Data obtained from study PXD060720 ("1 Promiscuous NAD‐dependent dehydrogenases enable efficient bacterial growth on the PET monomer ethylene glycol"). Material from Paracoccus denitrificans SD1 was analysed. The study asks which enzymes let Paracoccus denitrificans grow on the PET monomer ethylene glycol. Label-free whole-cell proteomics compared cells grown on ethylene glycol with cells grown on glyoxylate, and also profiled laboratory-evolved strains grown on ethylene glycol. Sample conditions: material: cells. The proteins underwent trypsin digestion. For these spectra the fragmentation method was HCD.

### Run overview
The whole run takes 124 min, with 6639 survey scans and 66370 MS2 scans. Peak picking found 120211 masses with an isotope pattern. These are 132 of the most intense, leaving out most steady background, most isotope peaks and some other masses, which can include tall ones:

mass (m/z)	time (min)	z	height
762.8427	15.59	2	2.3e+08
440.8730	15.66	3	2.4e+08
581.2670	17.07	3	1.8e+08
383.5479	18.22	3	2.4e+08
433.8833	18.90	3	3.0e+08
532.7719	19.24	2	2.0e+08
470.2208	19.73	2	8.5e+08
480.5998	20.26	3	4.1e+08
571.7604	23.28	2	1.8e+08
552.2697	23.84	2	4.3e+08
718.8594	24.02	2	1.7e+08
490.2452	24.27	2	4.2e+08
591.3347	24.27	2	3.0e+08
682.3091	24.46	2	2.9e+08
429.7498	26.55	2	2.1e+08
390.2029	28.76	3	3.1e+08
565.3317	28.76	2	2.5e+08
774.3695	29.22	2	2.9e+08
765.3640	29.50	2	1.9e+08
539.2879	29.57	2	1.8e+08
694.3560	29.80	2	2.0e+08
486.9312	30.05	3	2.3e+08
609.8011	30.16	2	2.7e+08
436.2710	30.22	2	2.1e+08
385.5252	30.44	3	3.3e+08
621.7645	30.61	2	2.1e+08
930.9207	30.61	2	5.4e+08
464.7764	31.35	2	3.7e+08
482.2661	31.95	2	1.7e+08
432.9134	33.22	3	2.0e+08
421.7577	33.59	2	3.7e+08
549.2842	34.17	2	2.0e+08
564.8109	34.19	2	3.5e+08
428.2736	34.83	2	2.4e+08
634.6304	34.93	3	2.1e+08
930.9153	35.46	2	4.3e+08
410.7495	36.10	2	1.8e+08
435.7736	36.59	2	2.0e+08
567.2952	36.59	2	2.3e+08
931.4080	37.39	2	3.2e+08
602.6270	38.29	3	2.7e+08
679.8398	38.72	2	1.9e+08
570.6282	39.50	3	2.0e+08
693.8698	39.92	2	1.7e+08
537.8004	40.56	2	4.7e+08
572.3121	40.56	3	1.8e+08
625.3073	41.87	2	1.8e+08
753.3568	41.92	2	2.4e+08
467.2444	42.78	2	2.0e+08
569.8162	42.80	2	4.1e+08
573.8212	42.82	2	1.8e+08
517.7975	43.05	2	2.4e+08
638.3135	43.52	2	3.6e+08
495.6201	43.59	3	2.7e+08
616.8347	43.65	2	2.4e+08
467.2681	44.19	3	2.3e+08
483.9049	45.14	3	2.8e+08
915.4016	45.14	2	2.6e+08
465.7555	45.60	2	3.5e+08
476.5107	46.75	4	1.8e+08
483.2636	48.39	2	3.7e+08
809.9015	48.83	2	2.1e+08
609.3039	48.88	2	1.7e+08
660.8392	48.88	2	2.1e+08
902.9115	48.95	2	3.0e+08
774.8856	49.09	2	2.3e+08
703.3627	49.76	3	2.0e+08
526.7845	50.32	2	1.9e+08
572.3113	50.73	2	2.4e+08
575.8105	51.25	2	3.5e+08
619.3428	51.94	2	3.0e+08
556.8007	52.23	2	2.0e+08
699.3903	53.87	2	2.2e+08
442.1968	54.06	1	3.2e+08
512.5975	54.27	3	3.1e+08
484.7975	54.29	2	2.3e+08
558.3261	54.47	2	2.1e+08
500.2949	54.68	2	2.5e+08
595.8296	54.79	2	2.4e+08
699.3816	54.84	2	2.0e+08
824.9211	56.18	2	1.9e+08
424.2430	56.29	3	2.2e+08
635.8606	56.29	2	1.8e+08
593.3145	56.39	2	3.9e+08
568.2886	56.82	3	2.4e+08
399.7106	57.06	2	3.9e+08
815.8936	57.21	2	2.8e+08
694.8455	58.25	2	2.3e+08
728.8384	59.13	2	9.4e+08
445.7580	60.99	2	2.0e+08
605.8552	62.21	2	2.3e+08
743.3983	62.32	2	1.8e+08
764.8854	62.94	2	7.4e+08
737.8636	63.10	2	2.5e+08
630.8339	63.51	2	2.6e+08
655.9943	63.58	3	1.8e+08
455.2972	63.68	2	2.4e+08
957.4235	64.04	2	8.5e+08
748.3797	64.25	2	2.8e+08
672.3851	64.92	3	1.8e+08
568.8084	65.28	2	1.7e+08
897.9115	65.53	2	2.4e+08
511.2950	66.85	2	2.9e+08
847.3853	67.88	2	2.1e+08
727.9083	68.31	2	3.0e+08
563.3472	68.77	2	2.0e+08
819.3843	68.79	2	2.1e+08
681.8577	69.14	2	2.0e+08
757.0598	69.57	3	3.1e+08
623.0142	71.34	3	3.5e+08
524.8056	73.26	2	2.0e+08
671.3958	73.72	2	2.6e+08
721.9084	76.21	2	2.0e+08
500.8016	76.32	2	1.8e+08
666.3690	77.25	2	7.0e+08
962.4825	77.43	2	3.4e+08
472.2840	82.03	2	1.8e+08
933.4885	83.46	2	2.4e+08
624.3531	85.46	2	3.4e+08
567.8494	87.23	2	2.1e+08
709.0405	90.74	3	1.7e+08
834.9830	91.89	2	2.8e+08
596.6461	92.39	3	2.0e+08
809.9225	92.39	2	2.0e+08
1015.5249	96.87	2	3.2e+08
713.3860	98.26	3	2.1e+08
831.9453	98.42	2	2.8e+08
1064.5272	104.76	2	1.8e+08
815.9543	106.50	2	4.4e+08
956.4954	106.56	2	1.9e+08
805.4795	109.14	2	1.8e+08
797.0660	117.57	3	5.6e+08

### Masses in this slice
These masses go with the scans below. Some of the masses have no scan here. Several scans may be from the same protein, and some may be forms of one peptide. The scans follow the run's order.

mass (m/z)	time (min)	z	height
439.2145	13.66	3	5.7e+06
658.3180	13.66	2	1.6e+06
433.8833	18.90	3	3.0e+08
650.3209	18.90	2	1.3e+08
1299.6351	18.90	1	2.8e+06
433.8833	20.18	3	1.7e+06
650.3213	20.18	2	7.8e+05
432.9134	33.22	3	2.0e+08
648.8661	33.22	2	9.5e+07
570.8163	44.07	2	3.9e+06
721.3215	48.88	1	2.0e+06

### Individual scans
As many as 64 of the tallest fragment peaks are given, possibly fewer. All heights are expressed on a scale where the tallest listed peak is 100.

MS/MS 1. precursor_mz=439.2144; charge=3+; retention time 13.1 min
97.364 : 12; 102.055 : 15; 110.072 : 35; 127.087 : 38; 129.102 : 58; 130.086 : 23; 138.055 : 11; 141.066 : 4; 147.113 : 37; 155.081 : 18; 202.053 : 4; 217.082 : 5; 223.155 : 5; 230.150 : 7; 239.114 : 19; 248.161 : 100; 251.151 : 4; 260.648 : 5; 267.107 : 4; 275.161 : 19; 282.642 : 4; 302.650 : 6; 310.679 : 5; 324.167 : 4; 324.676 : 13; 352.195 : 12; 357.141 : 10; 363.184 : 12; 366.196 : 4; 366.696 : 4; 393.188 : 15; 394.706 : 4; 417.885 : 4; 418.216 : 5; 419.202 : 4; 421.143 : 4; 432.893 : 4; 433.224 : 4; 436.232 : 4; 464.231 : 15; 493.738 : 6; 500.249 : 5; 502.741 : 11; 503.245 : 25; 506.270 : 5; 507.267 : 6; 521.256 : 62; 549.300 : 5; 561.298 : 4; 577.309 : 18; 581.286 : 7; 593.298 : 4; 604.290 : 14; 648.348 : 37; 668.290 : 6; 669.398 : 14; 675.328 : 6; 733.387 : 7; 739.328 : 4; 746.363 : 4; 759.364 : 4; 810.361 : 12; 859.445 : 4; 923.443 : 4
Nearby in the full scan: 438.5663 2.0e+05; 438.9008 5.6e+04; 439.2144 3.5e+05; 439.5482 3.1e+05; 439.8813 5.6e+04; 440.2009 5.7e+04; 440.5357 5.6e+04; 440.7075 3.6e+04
Matched peaks: 110.072 immonium H; 127.087 a2; 129.102 y1-H2O; 130.086 y1-NH3; 147.113 y1; 155.081 b2; 217.082 internal TD; 223.155 internal HI-CO; 230.150 y2-H2O; 239.114 internal TH; 248.161 y2; 251.151 internal HI; 324.676 b7²⁺; 352.195 internal THI; 363.184 y3; 393.188 b4; 417.885 prec-CH4SO³⁺; 418.216 prec-CH4SO³⁺+i; 464.231 y4; 503.245 y5-H2O; 506.270 b5; 521.256 y5; 577.309 b6; 581.286 y11²⁺; 604.290 y6-CH4SO; 648.348 b7; 668.290 y6; 675.328 y7-CH4SO; 739.328 y7; 746.363 y8-CH4SO; 810.361 y8; 859.445 y9-CH4SO; 923.443 y9
Peptide matches:
1) GPTHIAAM[+15.9949]GTDTK (very strong, 99%)

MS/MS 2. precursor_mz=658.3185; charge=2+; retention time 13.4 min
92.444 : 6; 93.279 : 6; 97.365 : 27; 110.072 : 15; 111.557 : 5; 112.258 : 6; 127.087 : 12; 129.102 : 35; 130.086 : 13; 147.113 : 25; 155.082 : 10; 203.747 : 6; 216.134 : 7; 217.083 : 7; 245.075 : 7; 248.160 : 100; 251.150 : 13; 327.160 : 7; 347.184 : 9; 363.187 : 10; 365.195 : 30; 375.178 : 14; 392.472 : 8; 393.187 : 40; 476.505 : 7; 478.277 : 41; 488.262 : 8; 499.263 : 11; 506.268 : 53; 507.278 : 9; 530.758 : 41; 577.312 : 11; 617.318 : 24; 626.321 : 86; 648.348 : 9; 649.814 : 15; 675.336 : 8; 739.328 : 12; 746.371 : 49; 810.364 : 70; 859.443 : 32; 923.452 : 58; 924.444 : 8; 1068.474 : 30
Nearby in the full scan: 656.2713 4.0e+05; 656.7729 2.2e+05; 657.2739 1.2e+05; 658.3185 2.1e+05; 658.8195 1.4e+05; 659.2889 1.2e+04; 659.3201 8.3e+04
The same neutral mass as scan 1, in a different charge state and at about the same time. The peaks in common include that scan's b6, b7, y1, y2, y3, y7, y8 and y9.
Matched peaks: 110.072 immonium H; 127.087 a2; 129.102 y1-H2O; 130.086 y1-NH3; 147.113 y1; 155.082 b2; 217.083 internal TD; 248.160 y2; 251.150 internal HI; 363.187 y3; 365.195 a4; 375.178 b4-H2O; 393.187 b4; 478.277 a5; 488.262 b5-H2O; 506.268 b5; 530.758 y10²⁺; 577.312 b6; 626.321 prec-CH4SO²⁺; 648.348 b7; 739.328 y7; 746.371 y8-CH4SO; 810.364 y8; 923.452 y9; 1068.474 b11
Peptide matches:
1) GPTHIAAM[+15.9949]GTDTK (very strong, 99%)

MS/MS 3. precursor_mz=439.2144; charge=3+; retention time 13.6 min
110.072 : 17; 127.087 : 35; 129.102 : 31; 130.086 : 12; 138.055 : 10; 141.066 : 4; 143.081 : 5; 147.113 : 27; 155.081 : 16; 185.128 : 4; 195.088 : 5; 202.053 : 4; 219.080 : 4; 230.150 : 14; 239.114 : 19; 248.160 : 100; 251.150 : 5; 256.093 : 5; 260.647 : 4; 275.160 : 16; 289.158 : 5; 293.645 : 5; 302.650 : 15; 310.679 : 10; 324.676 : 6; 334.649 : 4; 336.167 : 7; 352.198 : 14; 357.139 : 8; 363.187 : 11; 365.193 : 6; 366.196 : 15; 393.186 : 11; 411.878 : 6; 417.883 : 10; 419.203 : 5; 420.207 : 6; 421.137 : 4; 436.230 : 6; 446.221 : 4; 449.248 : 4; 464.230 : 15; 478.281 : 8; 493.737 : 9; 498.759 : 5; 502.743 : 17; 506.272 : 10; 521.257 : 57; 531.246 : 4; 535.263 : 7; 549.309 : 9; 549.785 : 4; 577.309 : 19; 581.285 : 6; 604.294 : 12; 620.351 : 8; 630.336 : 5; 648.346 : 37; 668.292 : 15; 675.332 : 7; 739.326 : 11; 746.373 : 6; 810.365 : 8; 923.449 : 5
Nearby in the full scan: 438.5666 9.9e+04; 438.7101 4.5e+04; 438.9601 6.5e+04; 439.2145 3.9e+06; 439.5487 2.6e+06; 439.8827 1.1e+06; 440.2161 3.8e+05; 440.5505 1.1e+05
The same precursor as scan 1. The peaks in common include that scan's y3, y4, y5, y6, y7, y8, y9 and y11²⁺.
Matched peaks: 110.072 immonium H; 127.087 a2; 129.102 y1-H2O; 130.086 y1-NH3; 143.081 internal AA; 147.113 y1; 155.081 b2; 185.128 internal IA; 219.080 internal AM[+15.9949]; 230.150 y2-H2O; 239.114 internal TH; 248.160 y2; 251.150 internal HI; 289.158 b6²⁺; 302.650 y6-CH4SO²⁺; 324.676 b7²⁺; 334.649 y6²⁺; 336.167 internal PTH; 352.198 internal THI; 363.187 y3; 365.193 a4; 393.186 b4; 417.883 prec-CH4SO³⁺; 420.207 y12³⁺; 421.137 internal M[+15.9949]GTD; 446.221 y4-H2O; 449.248 internal PTHI; 464.230 y4; 478.281 a5; 506.272 b5; 521.257 y5; 577.309 b6; 581.285 y11²⁺; 604.294 y6-CH4SO; 620.351 a7; 630.336 b7-H2O; 648.346 b7; 668.292 y6; 675.332 y7-CH4SO; 739.326 y7; 746.373 y8-CH4SO; 810.365 y8; 923.449 y9
Peptide matches:
1) GPTHIAAM[+15.9949]GTDTK (very strong, 99%)

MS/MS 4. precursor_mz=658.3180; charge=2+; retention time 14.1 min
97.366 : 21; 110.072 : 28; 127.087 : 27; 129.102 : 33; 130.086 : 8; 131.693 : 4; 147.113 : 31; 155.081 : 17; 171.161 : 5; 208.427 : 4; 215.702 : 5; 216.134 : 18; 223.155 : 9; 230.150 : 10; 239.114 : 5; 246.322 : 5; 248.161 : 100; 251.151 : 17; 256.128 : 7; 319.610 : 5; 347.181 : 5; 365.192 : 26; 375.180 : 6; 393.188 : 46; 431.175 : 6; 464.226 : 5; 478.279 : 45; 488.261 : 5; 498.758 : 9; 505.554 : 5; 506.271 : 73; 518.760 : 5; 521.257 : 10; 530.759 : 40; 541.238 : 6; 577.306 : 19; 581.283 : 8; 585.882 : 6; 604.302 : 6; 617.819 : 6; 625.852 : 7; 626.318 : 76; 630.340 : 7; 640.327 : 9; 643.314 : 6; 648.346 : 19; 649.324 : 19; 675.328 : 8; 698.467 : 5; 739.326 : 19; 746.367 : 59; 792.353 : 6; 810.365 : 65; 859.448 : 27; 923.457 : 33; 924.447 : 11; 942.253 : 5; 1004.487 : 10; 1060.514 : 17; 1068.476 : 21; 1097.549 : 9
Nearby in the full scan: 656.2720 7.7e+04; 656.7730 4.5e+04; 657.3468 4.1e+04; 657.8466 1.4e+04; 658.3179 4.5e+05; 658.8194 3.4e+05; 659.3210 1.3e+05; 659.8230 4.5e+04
Same neutral mass as scan 1, in a different charge state. Recurring here: scan 1's b7, y1, y2, y5, y7, y8, y9 and y11²⁺.
Matched peaks: 110.072 immonium H; 127.087 a2; 129.102 y1-H2O; 130.086 y1-NH3; 147.113 y1; 155.081 b2; 223.155 internal HI-CO; 230.150 y2-H2O; 239.114 internal TH; 248.161 y2; 251.151 internal HI; 256.128 b3; 365.192 a4; 375.180 b4-H2O; 393.188 b4; 478.279 a5; 488.261 b5-H2O; 498.758 y10-CH4SO²⁺; 506.271 b5; 521.257 y5; 530.759 y10²⁺; 577.306 b6; 581.283 y11²⁺; 626.318 prec-CH4SO²⁺; 630.340 b7-H2O; 648.346 b7; 675.328 y7-CH4SO; 739.326 y7; 746.367 y8-CH4SO; 792.353 y8-H2O; 810.365 y8; 859.448 y9-CH4SO; 923.457 y9; 1060.514 y10; 1068.476 b11
Peptide matches:
1) GPTHIAAM[+15.9949]GTDTK (very strong, 99%)

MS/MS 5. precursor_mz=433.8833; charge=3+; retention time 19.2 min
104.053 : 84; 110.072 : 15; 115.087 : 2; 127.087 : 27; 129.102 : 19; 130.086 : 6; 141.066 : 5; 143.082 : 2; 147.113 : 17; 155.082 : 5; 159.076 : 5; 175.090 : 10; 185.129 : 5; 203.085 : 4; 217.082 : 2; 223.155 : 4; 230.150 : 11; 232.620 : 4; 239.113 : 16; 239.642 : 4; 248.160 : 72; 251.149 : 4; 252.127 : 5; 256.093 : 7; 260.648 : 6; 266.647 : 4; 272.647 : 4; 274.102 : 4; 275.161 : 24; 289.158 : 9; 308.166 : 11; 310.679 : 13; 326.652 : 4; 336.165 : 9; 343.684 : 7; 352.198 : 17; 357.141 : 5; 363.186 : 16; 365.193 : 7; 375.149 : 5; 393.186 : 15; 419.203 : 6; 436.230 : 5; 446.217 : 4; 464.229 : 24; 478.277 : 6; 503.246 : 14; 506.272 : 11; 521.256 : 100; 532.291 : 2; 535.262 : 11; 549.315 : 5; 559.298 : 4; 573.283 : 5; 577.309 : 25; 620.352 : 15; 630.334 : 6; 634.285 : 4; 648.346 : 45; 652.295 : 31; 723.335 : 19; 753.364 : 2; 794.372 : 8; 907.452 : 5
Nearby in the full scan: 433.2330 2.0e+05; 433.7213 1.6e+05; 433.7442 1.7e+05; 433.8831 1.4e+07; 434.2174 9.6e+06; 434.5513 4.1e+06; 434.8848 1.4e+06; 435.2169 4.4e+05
Compared with scan 1, the neutral mass is about 15.99 Da lighter. The peaks in common include scan 1's b4, b5, b6, b7, y1, y2, y3 and y5. Moved by the same mass, divided by the ion's charge: that scan's y6 to 652.295, y7 to 723.335, y8 to 794.372, y9 to 907.452, y11²⁺ to 573.283.
Matched peaks: 104.053 immonium M; 110.072 immonium H; 115.087 internal AA-CO; 127.087 a2; 129.102 y1-H2O; 130.086 y1-NH3; 141.066 internal GT-H2O; 143.082 internal AA; 147.113 y1; 155.082 b2; 159.076 internal GT; 175.090 internal AM-CO; 185.129 internal IA; 203.085 internal AM; 217.082 internal TD; 223.155 internal HI-CO; 230.150 y2-H2O; 232.620 y4²⁺; 239.113 internal TH; 248.160 y2; 251.149 internal HI; 252.127 y5-H2O²⁺; 256.093 internal GTD-H2O; 274.102 internal GTD; 289.158 b6²⁺; 326.652 y6²⁺; 336.165 internal PTH; 352.198 internal THI; 363.186 y3; 365.193 a4; 375.149 internal GTDT; 393.186 b4; 478.277 a5; 503.246 y5-H2O; 506.272 b5; 521.256 y5; 549.315 a6; 559.298 b6-H2O; 573.283 y11²⁺; 577.309 b6; 620.352 a7; 630.334 b7-H2O; 634.285 y6-H2O; 648.346 b7; 652.295 y6; 723.335 y7; 794.372 y8; 907.452 y9
Peptide matches:
1) GPTHIAAMGTDTK (very strong, 99%)

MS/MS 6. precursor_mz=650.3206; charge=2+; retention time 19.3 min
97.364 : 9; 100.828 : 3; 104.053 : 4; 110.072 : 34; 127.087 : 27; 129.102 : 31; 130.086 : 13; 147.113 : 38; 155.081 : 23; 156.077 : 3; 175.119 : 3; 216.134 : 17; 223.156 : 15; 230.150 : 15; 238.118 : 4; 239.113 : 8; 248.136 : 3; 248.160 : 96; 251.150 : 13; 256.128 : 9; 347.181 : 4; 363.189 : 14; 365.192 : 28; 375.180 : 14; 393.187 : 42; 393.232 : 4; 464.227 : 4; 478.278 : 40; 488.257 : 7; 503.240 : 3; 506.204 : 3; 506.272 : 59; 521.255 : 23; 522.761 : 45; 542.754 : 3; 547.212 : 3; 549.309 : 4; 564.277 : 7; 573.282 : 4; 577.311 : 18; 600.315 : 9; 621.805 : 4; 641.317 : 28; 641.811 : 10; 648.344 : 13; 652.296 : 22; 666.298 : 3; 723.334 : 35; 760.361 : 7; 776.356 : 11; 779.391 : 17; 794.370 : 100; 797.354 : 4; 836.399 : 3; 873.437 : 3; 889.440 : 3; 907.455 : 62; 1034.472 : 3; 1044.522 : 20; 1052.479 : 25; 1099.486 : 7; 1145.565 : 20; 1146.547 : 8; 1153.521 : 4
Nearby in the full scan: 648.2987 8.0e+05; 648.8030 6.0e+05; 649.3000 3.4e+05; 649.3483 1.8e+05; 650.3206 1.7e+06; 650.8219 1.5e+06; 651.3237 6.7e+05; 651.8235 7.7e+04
The same neutral mass as scan 5, in a different charge state and at about the same time. Shared peaks include scan 5's y2, y3, y5, y6, y7, y8, y9 and y11²⁺.
Matched peaks: 104.053 immonium M; 110.072 immonium H; 127.087 a2; 129.102 y1-H2O; 130.086 y1-NH3; 147.113 y1; 155.081 b2; 223.156 internal HI-CO; 230.150 y2-H2O; 238.118 b3-H2O; 239.113 internal TH; 248.160 y2; 251.150 internal HI; 256.128 b3; 363.189 y3; 365.192 a4; 375.180 b4-H2O; 393.187 b4; 464.227 y4; 478.278 a5; 488.257 b5-H2O; 503.240 y5-H2O; 506.272 b5; 521.255 y5; 522.761 y10²⁺; 564.277 y11-H2O²⁺; 573.282 y11²⁺; 577.311 b6; 621.805 y12²⁺; 641.317 prec-H2O²⁺; 641.811 prec-NH3²⁺; 648.344 b7; 652.296 y6; 723.334 y7; 776.356 y8-H2O; 779.391 b8; 794.370 y8; 836.399 b9; 889.440 y9-H2O; 907.455 y9; 1034.472 b11-H2O; 1044.522 y10; 1052.479 b11; 1145.565 y11; 1153.521 b12
Peptide matches:
1) GPTHIAAMGTDTK (very strong, 99%)

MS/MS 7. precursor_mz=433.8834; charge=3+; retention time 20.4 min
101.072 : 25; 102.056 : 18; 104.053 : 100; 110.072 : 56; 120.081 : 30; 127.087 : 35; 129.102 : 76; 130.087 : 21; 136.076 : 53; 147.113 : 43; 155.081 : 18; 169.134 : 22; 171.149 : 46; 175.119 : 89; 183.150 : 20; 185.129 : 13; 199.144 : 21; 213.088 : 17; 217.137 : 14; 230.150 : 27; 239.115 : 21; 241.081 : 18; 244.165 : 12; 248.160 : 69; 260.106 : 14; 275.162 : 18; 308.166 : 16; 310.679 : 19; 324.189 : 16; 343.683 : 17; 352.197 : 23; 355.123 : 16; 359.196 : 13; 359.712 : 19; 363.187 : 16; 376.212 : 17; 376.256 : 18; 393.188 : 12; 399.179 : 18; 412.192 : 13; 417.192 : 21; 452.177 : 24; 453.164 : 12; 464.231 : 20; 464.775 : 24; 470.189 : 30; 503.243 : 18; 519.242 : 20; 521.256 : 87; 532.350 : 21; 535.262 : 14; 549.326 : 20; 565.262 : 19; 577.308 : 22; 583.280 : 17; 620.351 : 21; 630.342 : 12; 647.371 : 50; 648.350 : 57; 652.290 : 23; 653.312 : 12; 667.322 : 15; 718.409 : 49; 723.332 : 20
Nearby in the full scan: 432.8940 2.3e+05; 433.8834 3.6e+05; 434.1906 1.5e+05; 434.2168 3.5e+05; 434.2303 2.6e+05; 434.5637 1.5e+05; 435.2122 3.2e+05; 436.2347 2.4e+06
Same precursor as scan 5. Shared peaks include scan 5's b6, b7, y1, y2, y3, y5, y6 and y7.
Matched peaks: 104.053 immonium M; 110.072 immonium H; 127.087 a2; 129.102 y1-H2O; 130.087 y1-NH3; 147.113 y1; 155.081 b2; 230.150 y2-H2O; 248.160 y2; 260.106 internal AMG; 352.197 internal THI; 363.187 y3; 393.188 b4; 464.231 y4; 503.243 y5-H2O; 521.256 y5; 577.308 b6; 620.351 a7; 648.350 b7; 652.290 y6; 723.332 y7
Peptide matches:
1) GPTHIAAMGTDTK (very strong, 99%)

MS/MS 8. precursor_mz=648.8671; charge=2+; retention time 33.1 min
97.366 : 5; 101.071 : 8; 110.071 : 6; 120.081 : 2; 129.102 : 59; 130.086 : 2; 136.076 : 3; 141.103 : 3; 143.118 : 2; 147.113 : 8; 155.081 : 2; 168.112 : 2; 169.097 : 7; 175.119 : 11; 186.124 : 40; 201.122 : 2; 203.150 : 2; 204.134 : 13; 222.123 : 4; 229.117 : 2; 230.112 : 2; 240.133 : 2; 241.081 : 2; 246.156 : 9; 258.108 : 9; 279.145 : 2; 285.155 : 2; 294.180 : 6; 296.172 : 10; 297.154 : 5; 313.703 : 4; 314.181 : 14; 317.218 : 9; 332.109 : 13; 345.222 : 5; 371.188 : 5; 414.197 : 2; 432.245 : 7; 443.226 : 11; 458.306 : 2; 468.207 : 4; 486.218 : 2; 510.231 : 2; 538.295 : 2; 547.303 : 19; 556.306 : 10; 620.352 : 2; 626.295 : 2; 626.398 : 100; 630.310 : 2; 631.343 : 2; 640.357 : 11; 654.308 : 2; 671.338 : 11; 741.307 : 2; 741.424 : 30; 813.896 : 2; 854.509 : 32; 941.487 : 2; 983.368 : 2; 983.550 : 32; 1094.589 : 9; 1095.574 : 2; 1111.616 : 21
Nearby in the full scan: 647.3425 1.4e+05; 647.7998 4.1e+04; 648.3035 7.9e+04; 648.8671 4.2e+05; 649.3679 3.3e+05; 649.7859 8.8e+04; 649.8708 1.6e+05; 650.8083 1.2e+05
Matched peaks: 101.071 immonium Q; 168.112 b2-H2O; 169.097 b2-NH3; 175.119 y1; 186.124 b2; 201.122 internal LD-CO; 229.117 internal LD; 230.112 internal QE-CO; 246.156 y2; 258.108 internal QE; 296.172 b3-H2O; 297.154 b3-NH3; 313.703 y6²⁺; 314.181 b3; 345.222 y3; 443.226 b4; 458.306 y4; 486.218 internal QELD; 538.295 b5-H2O; 547.303 y10-H2O²⁺; 556.306 b5; 620.352 y11²⁺; 626.398 y6; 640.357 prec-NH3²⁺; 654.308 b6-NH3; 671.338 b6; 741.424 y7; 854.509 y8; 983.550 y9; 1094.589 y10-NH3; 1111.616 y10
Peptide matches:
1) GKQELDPALVAR (very strong, 99%)

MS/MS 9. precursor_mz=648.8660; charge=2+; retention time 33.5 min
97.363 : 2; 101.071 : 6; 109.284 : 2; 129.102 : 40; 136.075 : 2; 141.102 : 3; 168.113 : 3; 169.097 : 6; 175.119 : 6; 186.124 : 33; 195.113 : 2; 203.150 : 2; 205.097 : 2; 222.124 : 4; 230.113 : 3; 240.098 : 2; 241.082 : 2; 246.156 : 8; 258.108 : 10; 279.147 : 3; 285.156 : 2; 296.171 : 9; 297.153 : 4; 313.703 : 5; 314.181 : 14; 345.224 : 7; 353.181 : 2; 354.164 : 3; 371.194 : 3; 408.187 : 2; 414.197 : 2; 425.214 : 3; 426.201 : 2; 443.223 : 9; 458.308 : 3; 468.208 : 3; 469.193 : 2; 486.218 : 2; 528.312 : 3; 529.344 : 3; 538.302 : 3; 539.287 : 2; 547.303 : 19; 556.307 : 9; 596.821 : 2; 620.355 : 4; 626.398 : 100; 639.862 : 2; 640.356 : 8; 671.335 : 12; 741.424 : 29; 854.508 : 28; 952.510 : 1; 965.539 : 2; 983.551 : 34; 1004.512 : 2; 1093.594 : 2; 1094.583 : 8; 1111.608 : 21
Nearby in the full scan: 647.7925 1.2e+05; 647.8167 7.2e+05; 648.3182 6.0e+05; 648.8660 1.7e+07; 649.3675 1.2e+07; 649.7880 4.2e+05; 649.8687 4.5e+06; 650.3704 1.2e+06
Same precursor as scan 8 and at about the same time. Recurring here: scan 8's y4, y6, y6²⁺, y7, y8, y9, y10 and y11²⁺.
Matched peaks: 101.071 immonium Q; 168.113 b2-H2O; 169.097 b2-NH3; 175.119 y1; 186.124 b2; 230.113 internal QE-CO; 240.098 internal QE-H2O; 246.156 y2; 258.108 internal QE; 296.171 b3-H2O; 297.153 b3-NH3; 313.703 y6²⁺; 314.181 b3; 345.224 y3; 353.181 internal QEL-H2O; 371.194 internal QEL; 425.214 b4-H2O; 426.201 b4-NH3; 443.223 b4; 458.308 y4; 486.218 internal QELD; 528.312 a5; 529.344 y5; 538.302 b5-H2O; 547.303 y10-H2O²⁺; 556.307 b5; 620.355 y11²⁺; 626.398 y6; 639.862 prec-H2O²⁺; 640.356 prec-NH3²⁺; 671.335 b6; 741.424 y7; 854.508 y8; 952.510 b9; 965.539 y9-H2O; 983.551 y9; 1093.594 y10-H2O; 1094.583 y10-NH3; 1111.608 y10
Peptide matches:
1) GKQELDPALVAR (very strong, 99%)

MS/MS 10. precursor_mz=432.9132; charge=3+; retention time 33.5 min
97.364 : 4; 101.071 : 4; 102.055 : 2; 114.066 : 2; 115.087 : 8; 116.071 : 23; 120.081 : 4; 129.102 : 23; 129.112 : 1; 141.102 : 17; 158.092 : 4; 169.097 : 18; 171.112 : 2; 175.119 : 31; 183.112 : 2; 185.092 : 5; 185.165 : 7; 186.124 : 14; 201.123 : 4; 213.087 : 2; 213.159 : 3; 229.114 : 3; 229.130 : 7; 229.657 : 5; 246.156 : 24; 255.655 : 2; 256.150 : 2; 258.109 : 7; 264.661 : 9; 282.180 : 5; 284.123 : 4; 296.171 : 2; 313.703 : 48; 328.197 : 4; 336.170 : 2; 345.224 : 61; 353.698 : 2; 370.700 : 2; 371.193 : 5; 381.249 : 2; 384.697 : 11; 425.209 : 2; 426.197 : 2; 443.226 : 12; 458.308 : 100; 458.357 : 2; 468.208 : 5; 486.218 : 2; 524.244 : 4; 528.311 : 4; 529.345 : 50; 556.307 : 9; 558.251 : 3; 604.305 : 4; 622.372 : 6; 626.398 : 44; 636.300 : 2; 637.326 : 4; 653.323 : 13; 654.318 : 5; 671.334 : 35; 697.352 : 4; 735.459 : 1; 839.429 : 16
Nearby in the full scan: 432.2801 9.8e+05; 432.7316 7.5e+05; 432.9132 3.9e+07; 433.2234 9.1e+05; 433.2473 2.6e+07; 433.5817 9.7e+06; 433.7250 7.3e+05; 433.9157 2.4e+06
The same neutral mass as scan 9, at another charge and at about the same time. Shared peaks include that scan's b6, y1, y2, y3, y4, y5, y6 and y6²⁺.
Matched peaks: 101.071 immonium Q; 102.055 immonium E; 129.112 immonium R; 158.092 y1-NH3; 169.097 b2-NH3; 171.112 internal VA; 175.119 y1; 185.092 internal DP-CO; 185.165 internal LV-CO; 186.124 b2; 213.087 internal DP; 213.159 internal LV; 229.130 y2-NH3; 229.657 y4²⁺; 246.156 y2; 258.109 internal QE; 282.180 internal PAL; 284.123 internal DPA; 296.171 b3-H2O; 313.703 y6²⁺; 328.197 y3-NH3; 336.170 b6²⁺; 345.224 y3; 371.193 internal QEL; 381.249 internal PALV; 384.697 b7²⁺; 425.209 b4-H2O; 426.197 b4-NH3; 443.226 b4; 458.308 y4; 486.218 internal QELD; 528.311 a5; 529.345 y5; 556.307 b5; 626.398 y6; 653.323 b6-H2O; 671.334 b6; 839.429 b8
Peptide matches:
1) GKQELDPALVAR (very strong, 99%)

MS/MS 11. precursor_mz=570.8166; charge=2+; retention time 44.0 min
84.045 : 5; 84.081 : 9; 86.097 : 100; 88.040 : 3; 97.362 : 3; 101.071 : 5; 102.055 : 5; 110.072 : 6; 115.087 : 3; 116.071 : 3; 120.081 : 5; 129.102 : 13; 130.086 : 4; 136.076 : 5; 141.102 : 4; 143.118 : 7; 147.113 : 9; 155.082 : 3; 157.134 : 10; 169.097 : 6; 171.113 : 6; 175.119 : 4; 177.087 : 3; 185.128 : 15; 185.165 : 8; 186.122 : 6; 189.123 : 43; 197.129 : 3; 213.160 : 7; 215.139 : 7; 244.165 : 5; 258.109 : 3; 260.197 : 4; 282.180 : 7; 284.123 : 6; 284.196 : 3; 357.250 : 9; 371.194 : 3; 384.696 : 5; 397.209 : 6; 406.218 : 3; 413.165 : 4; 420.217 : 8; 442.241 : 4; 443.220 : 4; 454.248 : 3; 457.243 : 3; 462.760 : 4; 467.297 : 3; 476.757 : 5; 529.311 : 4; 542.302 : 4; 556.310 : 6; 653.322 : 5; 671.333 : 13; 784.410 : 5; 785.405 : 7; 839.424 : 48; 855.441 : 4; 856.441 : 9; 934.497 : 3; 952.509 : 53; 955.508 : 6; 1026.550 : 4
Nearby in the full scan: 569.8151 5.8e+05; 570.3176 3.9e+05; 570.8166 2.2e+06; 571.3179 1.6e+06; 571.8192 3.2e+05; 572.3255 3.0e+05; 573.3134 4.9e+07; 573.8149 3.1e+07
Compared with scan 9, this peptide measures about 156.10 Da lighter. The peaks in common include that scan's b2, b4, b5, b6 and b9. Moved by the same mass, divided by the ion's charge: that scan's y3 to 189.123 (y2 here), y10 to 955.508 (y9 here), y11²⁺ to 542.302 (y10²⁺ here).
Matched peaks: 84.045 immonium E-H2O; 84.081 immonium K-NH3; 86.097 immonium L/I; 88.040 immonium D; 101.071 immonium Q; 102.055 immonium E; 157.134 internal AL-CO; 169.097 b2-NH3; 171.113 y2-H2O; 185.128 internal AL; 185.165 internal LV-CO; 186.122 b2; 189.123 y2; 213.160 internal LV; 258.109 internal QE; 282.180 internal PAL; 284.123 internal DPA; 284.196 y3-H2O; 371.194 internal QEL; 384.696 b7²⁺; 397.209 internal LDPA; 420.217 b8²⁺; 443.220 b4; 476.757 b9²⁺; 542.302 y10²⁺; 556.310 b5; 653.322 b6-H2O; 671.333 b6; 839.424 b8; 934.497 b9-H2O; 952.509 b9; 955.508 y9
Peptide matches:
1) GKQELDPALVA (very strong, 99%)

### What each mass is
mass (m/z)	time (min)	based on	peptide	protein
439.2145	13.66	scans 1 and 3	GPTHIAAM[+15.9949]GTDTK	bhcD
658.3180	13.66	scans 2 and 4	GPTHIAAM[+15.9949]GTDTK	bhcD
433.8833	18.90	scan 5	GPTHIAAMGTDTK	bhcD
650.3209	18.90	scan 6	GPTHIAAMGTDTK	bhcD
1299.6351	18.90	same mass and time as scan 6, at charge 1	GPTHIAAMGTDTK	bhcD
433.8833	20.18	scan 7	GPTHIAAMGTDTK	bhcD
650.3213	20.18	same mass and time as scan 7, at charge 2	GPTHIAAMGTDTK	bhcD
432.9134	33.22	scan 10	GKQELDPALVAR	bhcD
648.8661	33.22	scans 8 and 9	GKQELDPALVAR	bhcD
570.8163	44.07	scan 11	GKQELDPALVA	bhcD
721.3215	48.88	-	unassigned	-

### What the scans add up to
- Scans 1, 2, 3, 4, 5, 6, 7, 8, 9, 10 and 11: 3 peptides of Iminosuccinate reductase (bhcD, A1B8Z0). These scans cover residues 212-236 of its 320 residues.